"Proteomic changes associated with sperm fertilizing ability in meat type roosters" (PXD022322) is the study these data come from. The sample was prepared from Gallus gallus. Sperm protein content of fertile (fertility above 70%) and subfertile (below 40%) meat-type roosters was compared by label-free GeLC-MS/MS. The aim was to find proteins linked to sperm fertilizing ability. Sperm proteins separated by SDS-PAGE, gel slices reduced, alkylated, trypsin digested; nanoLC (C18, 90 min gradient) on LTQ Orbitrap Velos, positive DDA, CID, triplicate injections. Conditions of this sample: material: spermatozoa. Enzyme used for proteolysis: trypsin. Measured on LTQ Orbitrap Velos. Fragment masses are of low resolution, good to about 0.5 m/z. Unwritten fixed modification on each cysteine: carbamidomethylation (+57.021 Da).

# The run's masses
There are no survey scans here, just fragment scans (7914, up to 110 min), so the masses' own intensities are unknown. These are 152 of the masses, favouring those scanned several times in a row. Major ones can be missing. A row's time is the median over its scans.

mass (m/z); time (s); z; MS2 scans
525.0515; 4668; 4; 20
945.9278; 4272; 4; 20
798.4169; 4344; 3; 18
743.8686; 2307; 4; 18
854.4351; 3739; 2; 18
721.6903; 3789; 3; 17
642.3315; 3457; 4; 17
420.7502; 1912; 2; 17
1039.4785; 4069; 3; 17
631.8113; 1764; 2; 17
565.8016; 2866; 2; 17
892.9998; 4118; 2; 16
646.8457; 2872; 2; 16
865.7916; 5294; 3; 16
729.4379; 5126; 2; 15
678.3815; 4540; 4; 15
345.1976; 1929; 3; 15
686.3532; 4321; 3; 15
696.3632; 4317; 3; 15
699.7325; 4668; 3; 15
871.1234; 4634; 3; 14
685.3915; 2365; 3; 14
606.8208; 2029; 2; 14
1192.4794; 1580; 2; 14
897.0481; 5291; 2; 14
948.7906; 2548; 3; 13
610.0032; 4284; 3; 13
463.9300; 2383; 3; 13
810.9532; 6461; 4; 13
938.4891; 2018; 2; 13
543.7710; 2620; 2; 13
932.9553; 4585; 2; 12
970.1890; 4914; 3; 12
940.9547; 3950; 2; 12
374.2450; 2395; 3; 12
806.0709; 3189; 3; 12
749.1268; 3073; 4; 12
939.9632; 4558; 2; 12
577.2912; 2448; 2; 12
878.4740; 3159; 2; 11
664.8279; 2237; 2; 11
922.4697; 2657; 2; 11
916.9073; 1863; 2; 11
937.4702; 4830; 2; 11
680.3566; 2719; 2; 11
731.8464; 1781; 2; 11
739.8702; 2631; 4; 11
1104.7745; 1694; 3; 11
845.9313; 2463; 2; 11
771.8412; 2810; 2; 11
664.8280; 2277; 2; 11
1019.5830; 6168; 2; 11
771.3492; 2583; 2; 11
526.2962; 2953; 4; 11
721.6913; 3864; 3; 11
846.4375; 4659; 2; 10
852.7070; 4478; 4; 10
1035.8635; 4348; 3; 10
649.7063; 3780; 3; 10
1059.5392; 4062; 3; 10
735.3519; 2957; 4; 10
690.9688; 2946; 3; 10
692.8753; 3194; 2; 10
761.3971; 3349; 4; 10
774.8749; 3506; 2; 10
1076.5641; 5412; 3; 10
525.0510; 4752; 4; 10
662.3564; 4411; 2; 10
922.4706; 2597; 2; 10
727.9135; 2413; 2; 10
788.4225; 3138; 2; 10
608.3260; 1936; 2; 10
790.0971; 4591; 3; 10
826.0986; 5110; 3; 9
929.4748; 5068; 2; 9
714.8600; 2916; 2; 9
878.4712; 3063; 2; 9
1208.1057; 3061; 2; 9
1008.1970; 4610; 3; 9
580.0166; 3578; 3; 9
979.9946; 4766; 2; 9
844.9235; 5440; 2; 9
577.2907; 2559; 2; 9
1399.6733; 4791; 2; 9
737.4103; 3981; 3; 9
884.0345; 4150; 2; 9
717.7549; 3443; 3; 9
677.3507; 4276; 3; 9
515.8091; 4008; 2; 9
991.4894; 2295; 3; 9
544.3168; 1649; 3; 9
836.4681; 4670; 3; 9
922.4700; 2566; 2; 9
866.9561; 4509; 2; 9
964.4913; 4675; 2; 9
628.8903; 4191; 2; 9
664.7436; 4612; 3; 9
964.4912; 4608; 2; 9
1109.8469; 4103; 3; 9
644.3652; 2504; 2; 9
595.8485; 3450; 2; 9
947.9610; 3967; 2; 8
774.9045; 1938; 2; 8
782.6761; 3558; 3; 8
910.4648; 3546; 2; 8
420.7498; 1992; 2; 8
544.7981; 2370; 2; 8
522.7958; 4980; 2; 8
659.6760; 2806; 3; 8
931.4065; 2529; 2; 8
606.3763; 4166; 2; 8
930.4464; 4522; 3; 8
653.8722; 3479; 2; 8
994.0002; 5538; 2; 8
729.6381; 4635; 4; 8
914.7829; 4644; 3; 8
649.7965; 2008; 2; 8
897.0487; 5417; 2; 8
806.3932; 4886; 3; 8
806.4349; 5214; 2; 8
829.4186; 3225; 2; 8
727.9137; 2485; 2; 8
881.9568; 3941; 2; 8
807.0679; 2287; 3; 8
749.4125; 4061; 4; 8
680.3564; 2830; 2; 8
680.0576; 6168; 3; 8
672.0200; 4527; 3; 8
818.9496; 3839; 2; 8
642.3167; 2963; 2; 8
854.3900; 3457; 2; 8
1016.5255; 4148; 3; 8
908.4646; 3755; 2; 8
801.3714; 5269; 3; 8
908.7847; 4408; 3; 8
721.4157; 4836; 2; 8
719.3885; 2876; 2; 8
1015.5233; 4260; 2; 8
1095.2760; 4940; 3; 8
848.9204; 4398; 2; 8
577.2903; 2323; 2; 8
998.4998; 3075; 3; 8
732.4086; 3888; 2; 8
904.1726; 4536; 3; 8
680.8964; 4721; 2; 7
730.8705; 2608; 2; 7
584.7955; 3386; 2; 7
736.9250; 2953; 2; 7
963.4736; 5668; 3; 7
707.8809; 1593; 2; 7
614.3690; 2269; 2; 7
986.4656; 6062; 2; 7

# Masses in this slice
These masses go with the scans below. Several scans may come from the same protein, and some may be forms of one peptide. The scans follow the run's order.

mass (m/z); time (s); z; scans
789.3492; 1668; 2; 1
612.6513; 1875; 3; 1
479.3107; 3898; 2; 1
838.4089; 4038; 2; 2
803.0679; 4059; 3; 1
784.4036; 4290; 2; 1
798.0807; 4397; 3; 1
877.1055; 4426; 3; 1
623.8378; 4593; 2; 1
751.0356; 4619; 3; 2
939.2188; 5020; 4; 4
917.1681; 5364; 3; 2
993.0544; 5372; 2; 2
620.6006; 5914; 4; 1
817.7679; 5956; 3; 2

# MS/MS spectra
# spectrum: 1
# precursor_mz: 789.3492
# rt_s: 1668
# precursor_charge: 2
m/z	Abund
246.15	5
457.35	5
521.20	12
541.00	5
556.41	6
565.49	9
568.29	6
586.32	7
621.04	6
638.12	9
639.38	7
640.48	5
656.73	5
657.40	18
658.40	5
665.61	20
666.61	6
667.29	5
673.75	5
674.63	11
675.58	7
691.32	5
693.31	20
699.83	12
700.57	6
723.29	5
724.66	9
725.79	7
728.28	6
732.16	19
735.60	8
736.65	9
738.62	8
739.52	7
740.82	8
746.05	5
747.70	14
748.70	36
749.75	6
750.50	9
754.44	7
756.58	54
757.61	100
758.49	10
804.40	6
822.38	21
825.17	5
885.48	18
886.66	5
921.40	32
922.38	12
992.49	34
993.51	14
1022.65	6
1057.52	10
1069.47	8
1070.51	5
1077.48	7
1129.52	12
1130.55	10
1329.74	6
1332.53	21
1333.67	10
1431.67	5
Best hit: TFAEHAVEGDCDVK (0.99)
Protein: Alpha 2-HS glycoprotein (AHSG, A0A8V0YUT8)
Peak identities:
246.15  y2
521.20  y4
565.49  y10++
568.29  b5-H2O
586.32  b5
639.38  b6-H2O
657.40  b6
658.40  b6 isotope
665.61  y12++
693.31  y6
756.58  b7
804.40  y7-H2O
822.38  y7
885.48  b8
886.66  b8 isotope
921.40  y8
922.38  y8 isotope
992.49  y9
993.51  y9 isotope
1057.52  b10
1129.52  y10
1130.55  y10 isotope
1329.74  y12
1332.53  b12
1333.67  b12 isotope
1431.67  b13

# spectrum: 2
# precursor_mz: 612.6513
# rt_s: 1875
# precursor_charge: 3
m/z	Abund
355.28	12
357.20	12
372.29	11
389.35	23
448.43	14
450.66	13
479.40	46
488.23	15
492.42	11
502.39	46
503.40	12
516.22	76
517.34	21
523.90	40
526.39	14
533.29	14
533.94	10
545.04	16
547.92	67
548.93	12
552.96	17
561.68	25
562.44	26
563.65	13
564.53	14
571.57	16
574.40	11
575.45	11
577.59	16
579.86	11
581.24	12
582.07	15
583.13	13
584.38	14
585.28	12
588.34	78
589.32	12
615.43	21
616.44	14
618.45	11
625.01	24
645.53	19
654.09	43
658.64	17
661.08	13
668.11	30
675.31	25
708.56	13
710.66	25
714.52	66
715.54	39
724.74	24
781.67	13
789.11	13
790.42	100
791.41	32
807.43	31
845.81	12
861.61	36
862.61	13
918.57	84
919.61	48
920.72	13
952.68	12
Best hit: RVCGDSDKGFIVINQK (0.99)
Protein: T-complex protein 1 subunit zeta (CCT6, Q5ZJ54)
Peak identities:
372.29  y3-NH3
389.35  y3
479.40  b9-H2O++
488.23  b9++
502.39  y4
503.40  y4 isotope
523.90  y9++
584.38  y5-NH3
588.34  b5
589.32  b5 isotope
618.45  b11++
625.01  y11++
668.11  b12++
675.31  b6
714.52  y6
715.54  y6 isotope
724.74  b13++
781.67  b14++
790.42  b7
791.41  b7 isotope
861.61  y7
862.61  y7 isotope
918.57  y8 or b8

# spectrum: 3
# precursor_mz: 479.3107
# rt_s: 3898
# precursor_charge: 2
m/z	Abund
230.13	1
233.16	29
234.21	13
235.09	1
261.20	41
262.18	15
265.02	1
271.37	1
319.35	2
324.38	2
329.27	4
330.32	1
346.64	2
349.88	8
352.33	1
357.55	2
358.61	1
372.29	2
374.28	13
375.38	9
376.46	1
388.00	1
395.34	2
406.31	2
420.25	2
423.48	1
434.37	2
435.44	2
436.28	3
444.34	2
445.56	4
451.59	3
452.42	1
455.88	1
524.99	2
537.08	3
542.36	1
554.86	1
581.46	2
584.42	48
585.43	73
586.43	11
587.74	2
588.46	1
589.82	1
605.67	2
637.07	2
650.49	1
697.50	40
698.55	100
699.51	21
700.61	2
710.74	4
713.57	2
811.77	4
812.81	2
Best hit: SRIVKLNK (0.55)
Protein: DNA damage regulated autophagy modulator 2 (DRAM2, A0A8V1A6S1), if the peptide is right
Peak identities:
261.20  y2
329.27  a3
374.28  y3
584.42  b5
697.50  b6

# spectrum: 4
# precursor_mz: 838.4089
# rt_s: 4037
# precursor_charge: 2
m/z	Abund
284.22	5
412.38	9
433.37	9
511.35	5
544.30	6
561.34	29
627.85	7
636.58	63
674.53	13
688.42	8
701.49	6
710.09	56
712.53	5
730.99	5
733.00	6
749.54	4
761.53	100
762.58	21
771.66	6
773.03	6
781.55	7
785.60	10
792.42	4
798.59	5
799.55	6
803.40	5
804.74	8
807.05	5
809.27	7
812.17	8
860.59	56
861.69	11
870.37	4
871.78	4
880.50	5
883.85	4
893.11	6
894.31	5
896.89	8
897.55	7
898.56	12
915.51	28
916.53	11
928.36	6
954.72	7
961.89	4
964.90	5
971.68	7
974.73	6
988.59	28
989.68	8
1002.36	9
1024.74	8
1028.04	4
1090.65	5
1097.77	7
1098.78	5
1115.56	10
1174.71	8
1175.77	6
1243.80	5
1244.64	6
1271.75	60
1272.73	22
Best hit: AGEFPWQVSIQSNGR (0.99)
Protein: Granzyme M (PRSS55, A0A8V0YC27)
Peak identities:
433.37  y4
544.30  y5-NH3
561.34  y5
636.58  y11++
674.53  y6
688.42  b6
710.09  y12++
761.53  y7
762.58  y7 isotope
798.59  b7-H2O
860.59  y8
861.69  y8 isotope
897.55  b8-H2O
898.56  b8-NH3
915.51  b8
916.53  b8 isotope
971.68  y9-NH3
988.59  y9
989.68  y9 isotope
1097.77  b10-H2O
1098.78  b10-H2O isotope
1115.56  b10
1174.71  y10
1175.77  y10 isotope
1243.80  b11
1271.75  y11
1272.73  y11 isotope

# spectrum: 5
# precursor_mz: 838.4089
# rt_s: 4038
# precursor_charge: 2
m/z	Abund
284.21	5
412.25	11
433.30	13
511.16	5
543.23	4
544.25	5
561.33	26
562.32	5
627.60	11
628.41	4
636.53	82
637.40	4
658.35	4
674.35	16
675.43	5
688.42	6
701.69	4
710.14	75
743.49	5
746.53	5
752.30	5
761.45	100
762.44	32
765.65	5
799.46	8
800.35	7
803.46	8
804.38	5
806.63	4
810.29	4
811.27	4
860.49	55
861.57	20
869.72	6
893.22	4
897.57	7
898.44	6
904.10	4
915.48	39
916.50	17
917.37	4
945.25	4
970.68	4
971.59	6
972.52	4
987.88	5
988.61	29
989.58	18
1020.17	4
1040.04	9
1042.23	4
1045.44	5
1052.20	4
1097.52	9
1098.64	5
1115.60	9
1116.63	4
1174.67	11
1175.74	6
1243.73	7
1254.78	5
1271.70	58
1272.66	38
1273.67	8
Same precursor as scan 4 and at about the same time. The peaks in common include that scan's y6, y7, y8, y9, y10, y11, y11++ and y12++.
Best hit: AGEFPWQVSIQSNGR (0.99)
Protein: Granzyme M (PRSS55, A0A8V0YC27)
Peak identities:
433.30  y4
543.23  y5-H2O
544.25  y5-NH3
561.33  y5
562.32  y5 isotope
627.60  y11-H2O++
636.53  y11++
674.35  y6
675.43  y6 isotope
688.42  b6
710.14  y12++
743.49  y7-H2O
761.45  y7
762.44  y7 isotope
799.46  b7-NH3
860.49  y8
861.57  y8 isotope
897.57  b8-H2O
915.48  b8
916.50  b8 isotope
971.59  y9-NH3
972.52  y9-NH3 isotope
988.61  y9
989.58  y9 isotope
1097.52  b10-H2O
1115.60  b10
1116.63  b10 isotope
1174.67  y10
1175.74  y10 isotope
1243.73  b11
1271.70  y11
1272.66  y11 isotope

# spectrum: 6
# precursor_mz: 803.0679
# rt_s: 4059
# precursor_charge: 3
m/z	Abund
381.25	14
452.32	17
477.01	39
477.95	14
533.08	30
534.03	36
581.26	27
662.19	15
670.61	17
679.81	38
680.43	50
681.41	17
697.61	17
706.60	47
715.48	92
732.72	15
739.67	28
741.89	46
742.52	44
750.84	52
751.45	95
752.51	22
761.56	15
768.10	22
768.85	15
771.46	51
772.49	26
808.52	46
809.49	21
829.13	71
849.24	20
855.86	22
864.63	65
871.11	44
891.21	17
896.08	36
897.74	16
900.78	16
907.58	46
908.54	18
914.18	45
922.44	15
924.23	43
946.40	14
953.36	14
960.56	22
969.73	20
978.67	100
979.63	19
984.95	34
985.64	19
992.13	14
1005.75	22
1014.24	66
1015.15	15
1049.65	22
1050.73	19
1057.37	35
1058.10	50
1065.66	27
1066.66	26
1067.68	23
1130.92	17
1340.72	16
Best hit: RLTSLNCDPTEAAAVGAVEASFK (0.99)
Protein: Pyruvate kinase (PKLR, A0A8V0ZG96)
Peak identities:
381.25  y3
452.32  y4
581.26  y5
679.81  b12++
680.43  y6
681.41  y6 isotope
715.48  b13++
750.84  b14++
751.45  y7
752.51  y7 isotope
808.52  y8
809.49  y8 isotope
829.13  b16++
864.63  b17++
907.58  y9
908.54  y9 isotope
914.18  b18++
960.56  b8
969.73  b19-H2O++
978.67  y10 or b19++
1014.24  b20++
1049.65  y11
1340.72  b12-H2O

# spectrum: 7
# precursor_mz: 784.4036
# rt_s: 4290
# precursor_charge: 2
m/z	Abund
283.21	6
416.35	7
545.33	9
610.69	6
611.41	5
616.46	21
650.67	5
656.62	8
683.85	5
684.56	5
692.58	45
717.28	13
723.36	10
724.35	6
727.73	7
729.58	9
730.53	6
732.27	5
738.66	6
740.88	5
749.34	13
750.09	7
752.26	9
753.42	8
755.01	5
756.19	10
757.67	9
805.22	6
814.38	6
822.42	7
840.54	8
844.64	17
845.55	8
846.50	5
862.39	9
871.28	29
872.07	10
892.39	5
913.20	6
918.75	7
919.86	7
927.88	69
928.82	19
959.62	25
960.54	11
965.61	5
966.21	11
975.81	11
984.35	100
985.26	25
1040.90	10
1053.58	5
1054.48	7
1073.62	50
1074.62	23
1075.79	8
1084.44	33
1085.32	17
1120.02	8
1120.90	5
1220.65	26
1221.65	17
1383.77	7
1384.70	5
Best hit: LAYFNDDLAEAVVK (0.99)
Protein: Sperm associated antigen 6 (SPAG6, A0A8V0XJ10)
Peak identities:
416.35  y4
545.33  y5
616.46  y6
692.58  y12++
729.58  y7
822.42  b7-NH3
844.64  y8
845.55  y8 isotope
959.62  y9
960.54  y9 isotope
1073.62  y10
1074.62  y10 isotope
1220.65  y11
1221.65  y11 isotope
1383.77  y12
1384.70  y12 isotope

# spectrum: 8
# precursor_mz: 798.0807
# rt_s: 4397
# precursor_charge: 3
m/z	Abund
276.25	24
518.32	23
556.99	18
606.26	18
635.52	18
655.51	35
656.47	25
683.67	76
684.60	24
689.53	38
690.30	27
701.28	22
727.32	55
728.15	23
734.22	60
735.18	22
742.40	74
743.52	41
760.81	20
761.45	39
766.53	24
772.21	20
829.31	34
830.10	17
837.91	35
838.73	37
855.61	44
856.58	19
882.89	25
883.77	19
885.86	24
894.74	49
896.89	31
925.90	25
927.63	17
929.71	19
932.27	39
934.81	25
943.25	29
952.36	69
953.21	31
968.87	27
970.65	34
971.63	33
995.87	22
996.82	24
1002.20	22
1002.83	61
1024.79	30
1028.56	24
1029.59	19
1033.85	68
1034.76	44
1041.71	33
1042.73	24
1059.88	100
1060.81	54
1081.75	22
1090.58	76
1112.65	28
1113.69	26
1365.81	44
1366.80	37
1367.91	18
Best hit: KKEVAAALNTGQFPPSM[Oxidation]HFFR (0.90)
Protein: adenosine deaminase (CECR1, F1NML7)
Peak identities:
606.26  y4
655.51  y10++
683.67  y11++
734.22  y12++

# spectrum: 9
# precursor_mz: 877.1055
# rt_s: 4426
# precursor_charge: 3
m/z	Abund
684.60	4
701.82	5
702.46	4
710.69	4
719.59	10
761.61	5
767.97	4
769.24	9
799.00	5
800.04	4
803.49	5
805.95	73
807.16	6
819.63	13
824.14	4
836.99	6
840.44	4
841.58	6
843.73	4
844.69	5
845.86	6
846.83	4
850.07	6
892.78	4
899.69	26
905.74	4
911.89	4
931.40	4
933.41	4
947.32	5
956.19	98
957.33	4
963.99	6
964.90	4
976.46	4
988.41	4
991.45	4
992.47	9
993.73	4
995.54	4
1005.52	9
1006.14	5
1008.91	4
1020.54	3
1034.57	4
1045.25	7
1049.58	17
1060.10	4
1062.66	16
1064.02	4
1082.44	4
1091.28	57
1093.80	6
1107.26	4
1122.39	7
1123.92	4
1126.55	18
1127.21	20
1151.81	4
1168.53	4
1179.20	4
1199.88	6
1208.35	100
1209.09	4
Best hit: TIYAGNVLCTVQCDEAVKVFSVR (0.99)
Protein: Electron transfer flavoprotein subunit alpha (ETFA, A0A8V1A376)
Peak identities:
719.59  b7 or y12++
769.24  y13++
805.95  y21+++
819.63  y14++
899.69  y15++
905.74  y8
956.19  y16++
992.47  b9
1005.52  y17++
1062.66  y18++
1091.28  y19++
1093.80  b10
1208.35  y21++

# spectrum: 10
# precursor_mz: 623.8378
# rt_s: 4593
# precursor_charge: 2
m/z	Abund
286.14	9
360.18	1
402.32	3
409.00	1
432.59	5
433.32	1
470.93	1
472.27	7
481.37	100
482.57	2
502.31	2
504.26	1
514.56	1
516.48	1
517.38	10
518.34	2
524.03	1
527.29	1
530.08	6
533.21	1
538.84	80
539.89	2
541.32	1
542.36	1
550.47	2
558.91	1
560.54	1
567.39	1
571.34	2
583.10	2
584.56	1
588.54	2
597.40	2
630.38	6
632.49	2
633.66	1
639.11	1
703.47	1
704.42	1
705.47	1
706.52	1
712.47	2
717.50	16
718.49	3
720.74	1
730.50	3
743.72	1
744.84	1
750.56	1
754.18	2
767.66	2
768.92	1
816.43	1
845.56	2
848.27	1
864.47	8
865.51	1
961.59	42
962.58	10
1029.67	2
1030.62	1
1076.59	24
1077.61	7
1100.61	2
Best hit: GIDPFSLDALAK (0.99)
Protein: T-complex protein 1 subunit zeta (CCT6, Q5ZJ54)
Peak identities:
286.14  b3
402.32  y4
472.27  y9-H2O++
481.37  y9++
502.31  a5
517.38  y5
518.34  y5 isotope
538.84  y10++
630.38  y6
717.50  y7
718.49  y7 isotope
730.50  b7
845.56  b8
864.47  y8
865.51  y8 isotope
961.59  y9
962.58  y9 isotope
1076.59  y10
1077.61  y10 isotope
1100.61  b11

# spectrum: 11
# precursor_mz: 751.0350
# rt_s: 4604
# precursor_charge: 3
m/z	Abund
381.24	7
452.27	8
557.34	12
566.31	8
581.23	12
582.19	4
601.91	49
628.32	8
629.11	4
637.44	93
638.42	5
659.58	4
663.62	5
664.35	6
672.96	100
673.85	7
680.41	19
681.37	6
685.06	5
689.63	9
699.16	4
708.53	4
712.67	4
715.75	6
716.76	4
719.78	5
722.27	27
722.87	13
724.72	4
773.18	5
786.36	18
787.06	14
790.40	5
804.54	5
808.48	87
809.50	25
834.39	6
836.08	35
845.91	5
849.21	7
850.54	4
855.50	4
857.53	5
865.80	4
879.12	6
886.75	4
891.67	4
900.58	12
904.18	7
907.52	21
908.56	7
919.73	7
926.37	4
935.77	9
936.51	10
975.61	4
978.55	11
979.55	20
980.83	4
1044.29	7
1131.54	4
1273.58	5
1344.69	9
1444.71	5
Relative to scan 6, this peptide measures about 156.10 Da lighter. Recurring here: scan 6's y3, y4, y5, y6, y8 and y9. Moved by the same mass, divided by the ion's charge: that scan's b12++ to 601.91 (b11++ here), b13++ to 637.44 (b12++ here), b14++ to 672.96 (b13++ here), b18++ to 836.08 (b17++ here), b20++ to 935.77 (b19++ here).
Best hit: LTSLNCDPTEAAAVGAVEASFK (0.99)
Protein: Pyruvate kinase (PKLR, A0A8V0ZG96)
Peak identities:
381.24  y3
452.27  y4
566.31  b10++
581.23  y5
582.19  y5 isotope
601.91  b11++
628.32  b12-H2O++
637.44  b12++
672.96  b13++
680.41  y6
681.37  y6 isotope
722.27  b14++
786.36  b7-H2O or b16++
790.40  y8-H2O
808.48  y8
809.50  y8 isotope
836.08  b17++
900.58  b18++
907.52  y9
908.56  y9 isotope
935.77  b19++
975.61  y19++
978.55  y10
979.55  b20++
1131.54  b10
1273.58  b12
1344.69  b13

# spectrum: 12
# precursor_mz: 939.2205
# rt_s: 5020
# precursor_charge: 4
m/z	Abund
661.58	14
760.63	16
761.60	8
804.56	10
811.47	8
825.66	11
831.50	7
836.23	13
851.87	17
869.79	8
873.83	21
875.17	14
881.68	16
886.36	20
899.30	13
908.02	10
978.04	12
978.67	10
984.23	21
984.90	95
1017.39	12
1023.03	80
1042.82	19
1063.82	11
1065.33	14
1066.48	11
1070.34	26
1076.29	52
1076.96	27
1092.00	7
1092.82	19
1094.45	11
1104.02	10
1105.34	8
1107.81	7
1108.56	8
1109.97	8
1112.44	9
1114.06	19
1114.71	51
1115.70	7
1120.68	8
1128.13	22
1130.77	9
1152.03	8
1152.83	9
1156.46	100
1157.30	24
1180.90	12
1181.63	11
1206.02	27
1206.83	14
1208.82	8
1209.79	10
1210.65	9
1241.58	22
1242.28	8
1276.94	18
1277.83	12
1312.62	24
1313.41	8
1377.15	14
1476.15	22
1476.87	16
Best hit: LTSLNCDPTEAAAVGAVEASFKCCSGAIIVLTKSGR (0.99)
Protein: Pyruvate kinase (PKLR, A0A8V0ZG96)
Peak identities:
661.58  y6
760.63  y7
804.56  b7
825.66  y15++
851.87  y25+++
873.83  y8
899.30  y16++
978.04  y18++
1042.82  y19++
1076.29  y31+++
1114.71  y11
1115.70  y11 isotope
1152.03  y33+++
1156.46  y22++
1180.90  y34+++
1206.02  y23++
1241.58  y24++
1276.94  y25++
1312.62  y26++
1377.15  y27++
1476.15  y29++

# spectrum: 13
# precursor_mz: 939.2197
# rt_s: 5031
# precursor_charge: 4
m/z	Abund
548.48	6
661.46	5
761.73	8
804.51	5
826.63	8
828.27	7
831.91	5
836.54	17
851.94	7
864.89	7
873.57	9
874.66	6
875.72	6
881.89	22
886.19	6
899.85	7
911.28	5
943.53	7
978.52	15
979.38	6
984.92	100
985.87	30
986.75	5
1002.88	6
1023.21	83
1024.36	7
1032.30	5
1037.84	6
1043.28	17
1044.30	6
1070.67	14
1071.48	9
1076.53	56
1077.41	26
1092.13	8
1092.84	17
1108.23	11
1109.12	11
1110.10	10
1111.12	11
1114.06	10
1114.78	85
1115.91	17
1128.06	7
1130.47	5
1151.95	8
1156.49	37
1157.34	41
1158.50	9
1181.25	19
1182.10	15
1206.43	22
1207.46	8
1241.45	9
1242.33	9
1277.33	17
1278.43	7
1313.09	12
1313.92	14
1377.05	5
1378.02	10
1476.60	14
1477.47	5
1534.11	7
The same precursor as scan 12 and at about the same time. The peaks in common include scan 12's b7, y6, y8, y11, y22++, y24++, y27++ and y33+++.
Best hit: LTSLNCDPTEAAAVGAVEASFKCCSGAIIVLTKSGR (0.90)
Protein: Pyruvate kinase (PKLR, A0A8V0ZG96)
Peak identities:
548.48  y5
661.46  y6
804.51  b7
873.57  y8
874.66  y8 isotope
1092.13  y20++
1114.06  y32+++
1114.78  y11
1115.91  y11 isotope
1151.95  y33+++
1156.49  y22++
1241.45  y24++
1377.05  y27++

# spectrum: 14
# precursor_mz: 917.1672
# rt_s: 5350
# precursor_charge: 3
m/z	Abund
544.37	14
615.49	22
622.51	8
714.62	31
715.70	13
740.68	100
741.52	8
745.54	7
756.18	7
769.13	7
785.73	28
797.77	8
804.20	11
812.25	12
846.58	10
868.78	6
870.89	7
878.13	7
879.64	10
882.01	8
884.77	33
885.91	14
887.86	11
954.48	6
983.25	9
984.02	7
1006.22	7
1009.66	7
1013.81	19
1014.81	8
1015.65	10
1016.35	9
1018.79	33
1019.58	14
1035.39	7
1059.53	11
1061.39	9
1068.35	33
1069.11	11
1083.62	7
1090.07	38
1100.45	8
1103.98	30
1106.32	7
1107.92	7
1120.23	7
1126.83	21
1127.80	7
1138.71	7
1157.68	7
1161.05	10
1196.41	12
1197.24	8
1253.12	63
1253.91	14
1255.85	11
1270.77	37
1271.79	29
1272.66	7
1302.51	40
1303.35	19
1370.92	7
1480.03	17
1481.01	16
Best hit: AVKNAIEDGCVIPGAGALEVAVANALVK (0.99)
Protein: T-complex protein 1 subunit zeta (CCT6, Q5ZJ54)
Peak identities:
544.37  y5
615.49  y6
714.62  y7
715.70  y7 isotope
740.68  y16++
785.73  y8
846.58  y18++
884.77  y9
885.91  y9 isotope
983.25  b20++
1009.66  b21-H2O++
1013.81  y10
1014.81  y10 isotope
1018.79  b21++
1068.35  b22++
1103.98  b23++
1126.83  y11
1127.80  y11 isotope
1157.68  b11
1161.05  b24++
1196.41  b25++
1253.12  b26++
1270.77  b12
1271.79  b12 isotope
1302.51  b27++
1480.03  y16
1481.01  y16 isotope

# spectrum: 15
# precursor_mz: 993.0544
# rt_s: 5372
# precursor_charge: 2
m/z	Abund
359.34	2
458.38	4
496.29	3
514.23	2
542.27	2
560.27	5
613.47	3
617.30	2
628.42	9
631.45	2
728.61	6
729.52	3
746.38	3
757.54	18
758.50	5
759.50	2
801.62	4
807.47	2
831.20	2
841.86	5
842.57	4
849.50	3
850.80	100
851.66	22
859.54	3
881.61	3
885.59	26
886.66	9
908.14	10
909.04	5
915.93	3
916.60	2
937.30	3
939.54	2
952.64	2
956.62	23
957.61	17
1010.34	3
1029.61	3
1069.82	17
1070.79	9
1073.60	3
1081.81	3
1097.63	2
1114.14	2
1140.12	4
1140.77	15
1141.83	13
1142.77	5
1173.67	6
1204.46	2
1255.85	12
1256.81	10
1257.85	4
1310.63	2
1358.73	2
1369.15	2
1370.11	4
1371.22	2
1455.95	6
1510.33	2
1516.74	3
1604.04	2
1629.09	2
Compared with scan 10, the neutral mass is about 738.43 Da heavier. Shifted by that mass, divided by the ion's charge: scan 10's y4 to 1140.77 (y11 here), y5 to 1255.85 (y12 here), y7 to 1455.95 (y14 here), y9++ to 850.80 (y16++ here), y10++ to 908.14 (y17++ here).
Best hit: GIDPFSLDALAKEGIVALR (0.99)
Protein: T-complex protein 1 subunit zeta (CCT6, Q5ZJ54)
Peak identities:
359.34  y3
458.38  y4
617.30  b6
628.42  y6
728.61  y14++
757.54  y7
758.50  y7 isotope
850.80  y16++
885.59  y8
886.66  y8 isotope
908.14  y17++
916.60  b9
939.54  y9-NH3
956.62  y9
957.61  y9 isotope
1029.61  b10
1069.82  y10
1070.79  y10 isotope
1140.77  y11
1141.83  y11 isotope
1255.85  y12
1256.81  y12 isotope
1455.95  y14

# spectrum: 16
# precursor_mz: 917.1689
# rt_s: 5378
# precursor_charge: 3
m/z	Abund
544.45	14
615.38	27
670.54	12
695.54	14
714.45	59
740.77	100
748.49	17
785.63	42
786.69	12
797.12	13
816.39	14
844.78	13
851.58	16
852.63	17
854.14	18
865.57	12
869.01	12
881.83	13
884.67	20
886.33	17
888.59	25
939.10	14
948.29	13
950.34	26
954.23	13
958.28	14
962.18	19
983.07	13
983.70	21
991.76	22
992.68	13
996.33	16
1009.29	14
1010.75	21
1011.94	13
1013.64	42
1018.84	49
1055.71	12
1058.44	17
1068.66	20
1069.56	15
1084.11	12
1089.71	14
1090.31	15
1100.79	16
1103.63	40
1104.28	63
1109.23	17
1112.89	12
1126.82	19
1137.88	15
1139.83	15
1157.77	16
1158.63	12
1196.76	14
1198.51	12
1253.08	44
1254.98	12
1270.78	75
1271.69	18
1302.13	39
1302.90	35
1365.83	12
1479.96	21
The same precursor as scan 14 and at about the same time. The peaks in common include scan 14's y6, y7, y8, y9, y10, y11, y16 and y16++.
Best hit: AVKNAIEDGCVIPGAGALEVAVANALVK (0.90)
Protein: T-complex protein 1 subunit zeta (CCT6, Q5ZJ54)
Peak identities:
544.45  y5
615.38  y6
714.45  y7
740.77  y16++
748.49  b15++
785.63  y8
786.69  y8 isotope
797.12  y17++
869.01  b18++
884.67  y9
983.07  b20++
1013.64  y10
1018.84  b21++
1103.63  b23++
1126.82  y11
1157.77  b11
1158.63  b11 isotope
1253.08  b26++
1254.98  y13
1270.78  b12
1271.69  b12 isotope
1302.13  b27++
1365.83  y15-NH3
1479.96  y16

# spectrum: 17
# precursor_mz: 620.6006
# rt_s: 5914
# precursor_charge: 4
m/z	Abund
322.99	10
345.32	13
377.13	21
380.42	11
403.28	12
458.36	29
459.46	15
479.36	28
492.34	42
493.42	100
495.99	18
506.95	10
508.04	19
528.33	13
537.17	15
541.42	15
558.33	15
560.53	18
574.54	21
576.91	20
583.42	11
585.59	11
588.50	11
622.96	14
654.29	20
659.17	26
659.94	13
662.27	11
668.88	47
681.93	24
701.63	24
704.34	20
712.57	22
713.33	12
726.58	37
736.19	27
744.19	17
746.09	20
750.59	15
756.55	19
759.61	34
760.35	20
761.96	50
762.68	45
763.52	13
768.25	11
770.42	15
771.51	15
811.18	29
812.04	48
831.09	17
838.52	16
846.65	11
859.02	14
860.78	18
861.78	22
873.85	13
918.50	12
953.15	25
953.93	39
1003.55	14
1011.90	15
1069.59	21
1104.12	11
Best hit: TKVHTELADILTEAVVDSVLAVR (0.90)
Protein: T-complex protein 1 subunit zeta (CCT6, Q5ZJ54)
Peak identities:
345.32  y3
380.42  y7++
458.36  y4
726.58  b13++
759.61  y7
761.96  b14++
918.50  b17++

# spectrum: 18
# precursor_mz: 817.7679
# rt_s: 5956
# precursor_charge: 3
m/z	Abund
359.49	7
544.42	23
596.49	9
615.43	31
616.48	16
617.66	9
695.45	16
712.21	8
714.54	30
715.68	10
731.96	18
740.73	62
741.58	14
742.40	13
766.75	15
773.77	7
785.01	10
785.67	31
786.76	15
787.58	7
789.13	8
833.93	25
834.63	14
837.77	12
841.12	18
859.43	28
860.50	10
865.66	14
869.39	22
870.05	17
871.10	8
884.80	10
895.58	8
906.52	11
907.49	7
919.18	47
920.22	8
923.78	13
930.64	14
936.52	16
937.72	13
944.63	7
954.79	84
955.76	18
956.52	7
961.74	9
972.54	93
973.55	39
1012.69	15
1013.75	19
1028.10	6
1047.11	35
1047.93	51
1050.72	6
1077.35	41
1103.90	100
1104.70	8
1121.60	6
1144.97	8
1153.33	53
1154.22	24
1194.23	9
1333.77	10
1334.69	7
Compared with scan 14, this peptide measures about 298.20 Da lighter. The peaks in common include that scan's y5, y6, y7, y8, y10 and y16++. Moved by the same mass, divided by the ion's charge: that scan's b11 to 859.43 (b8 here), b12 to 972.54 (b9 here), b20++ to 833.93 (b17++ here), b21++ to 869.39 (b18++ here), b22++ to 919.18 (b19++ here).
Best hit: NAIEDGCVIPGAGALEVAVANALVK (0.99)
Protein: T-complex protein 1 subunit zeta (CCT6, Q5ZJ54)
Peak identities:
359.49  y3
544.42  y5
615.43  y6
616.48  y6 isotope
714.54  y7
715.68  y7 isotope
740.73  y16++
785.67  y8
786.76  y8 isotope
833.93  b17++
837.77  y18-H2O++
859.43  b8
860.50  b8 isotope
869.39  b18++
919.18  b19++
954.79  b20++
972.54  b9
973.55  b9 isotope
1012.69  y21++
1013.75  y10
1047.11  b22++
1077.35  y22++
1103.90  b23++
1153.33  b24++

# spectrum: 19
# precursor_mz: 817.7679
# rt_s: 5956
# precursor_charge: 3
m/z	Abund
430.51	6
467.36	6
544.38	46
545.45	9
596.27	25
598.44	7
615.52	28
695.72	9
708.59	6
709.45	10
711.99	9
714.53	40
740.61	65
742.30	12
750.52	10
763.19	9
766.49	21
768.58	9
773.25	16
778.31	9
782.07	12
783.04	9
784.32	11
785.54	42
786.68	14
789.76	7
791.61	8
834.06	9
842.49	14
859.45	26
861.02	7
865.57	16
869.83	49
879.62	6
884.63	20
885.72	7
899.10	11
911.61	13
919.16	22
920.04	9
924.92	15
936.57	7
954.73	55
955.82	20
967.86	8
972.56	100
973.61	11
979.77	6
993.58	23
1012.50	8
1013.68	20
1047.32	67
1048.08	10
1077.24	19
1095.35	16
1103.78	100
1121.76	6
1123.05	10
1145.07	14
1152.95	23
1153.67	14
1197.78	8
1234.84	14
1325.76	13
Same precursor as scan 18 and at about the same time. Recurring here: scan 18's y5, y6, y7, y8, y10, y16++, y21++ and y22++.
Best hit: NAIEDGCVIPGAGALEVAVANALVK (0.99)
Protein: T-complex protein 1 subunit zeta (CCT6, Q5ZJ54)
Peak identities:
430.51  y4
544.38  y5
545.45  y5 isotope
598.44  y6-NH3
615.52  y6
714.53  y7
740.61  y16++
742.30  b7-H2O
768.58  y8-NH3
785.54  y8
786.68  y8 isotope
834.06  b17++
859.45  b8
869.83  b18++
884.63  y9
885.72  y9 isotope
919.16  b19++
954.73  b20++
972.56  b9
973.61  b9 isotope
1012.50  y21++
1013.68  y10
1047.32  b22++
1077.24  y22++
1103.78  b23++
1197.78  y12
1325.76  y14 or b14

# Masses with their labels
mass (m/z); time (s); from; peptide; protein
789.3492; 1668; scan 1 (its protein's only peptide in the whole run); TFAEHAVEGDCDVK; AHSG (rests on one peptide)
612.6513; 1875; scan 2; RVCGDSDKGFIVINQK; CCT6
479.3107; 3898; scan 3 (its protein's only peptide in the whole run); SRIVKLNK (uncertain); DRAM2, if the peptide is right (rests on one peptide)
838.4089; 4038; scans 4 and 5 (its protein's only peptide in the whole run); AGEFPWQVSIQSNGR; PRSS55 (rests on one peptide)
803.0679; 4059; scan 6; RLTSLNCDPTEAAAVGAVEASFK; PKLR
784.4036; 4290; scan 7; LAYFNDDLAEAVVK; SPAG6
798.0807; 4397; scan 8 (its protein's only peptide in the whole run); KKEVAAALNTGQFPPSM[Oxidation]HFFR; CECR1 (rests on one peptide)
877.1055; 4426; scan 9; TIYAGNVLCTVQCDEAVKVFSVR; ETFA
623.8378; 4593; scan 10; GIDPFSLDALAK; CCT6
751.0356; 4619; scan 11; LTSLNCDPTEAAAVGAVEASFK; PKLR
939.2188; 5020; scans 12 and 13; LTSLNCDPTEAAAVGAVEASFKCCSGAIIVLTKSGR; PKLR
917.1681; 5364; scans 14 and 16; AVKNAIEDGCVIPGAGALEVAVANALVK; CCT6
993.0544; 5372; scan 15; GIDPFSLDALAKEGIVALR; CCT6
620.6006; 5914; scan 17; TKVHTELADILTEAVVDSVLAVR; CCT6
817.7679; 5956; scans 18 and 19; NAIEDGCVIPGAGALEVAVANALVK; CCT6

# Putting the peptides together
- Scans 2, 10, 14, 15, 16, 17, 18 and 19: 6 peptides of T-complex protein 1 subunit zeta (CCT6, Q5ZJ54). These scans cover residues 157-179, 279-313 and 396-423 of its 530 residues.
- Scans 6, 11, 12 and 13: 3 peptides of Pyruvate kinase (PKLR, A0A8V0ZG96). These scans cover residues 562-598 of its 693 residues.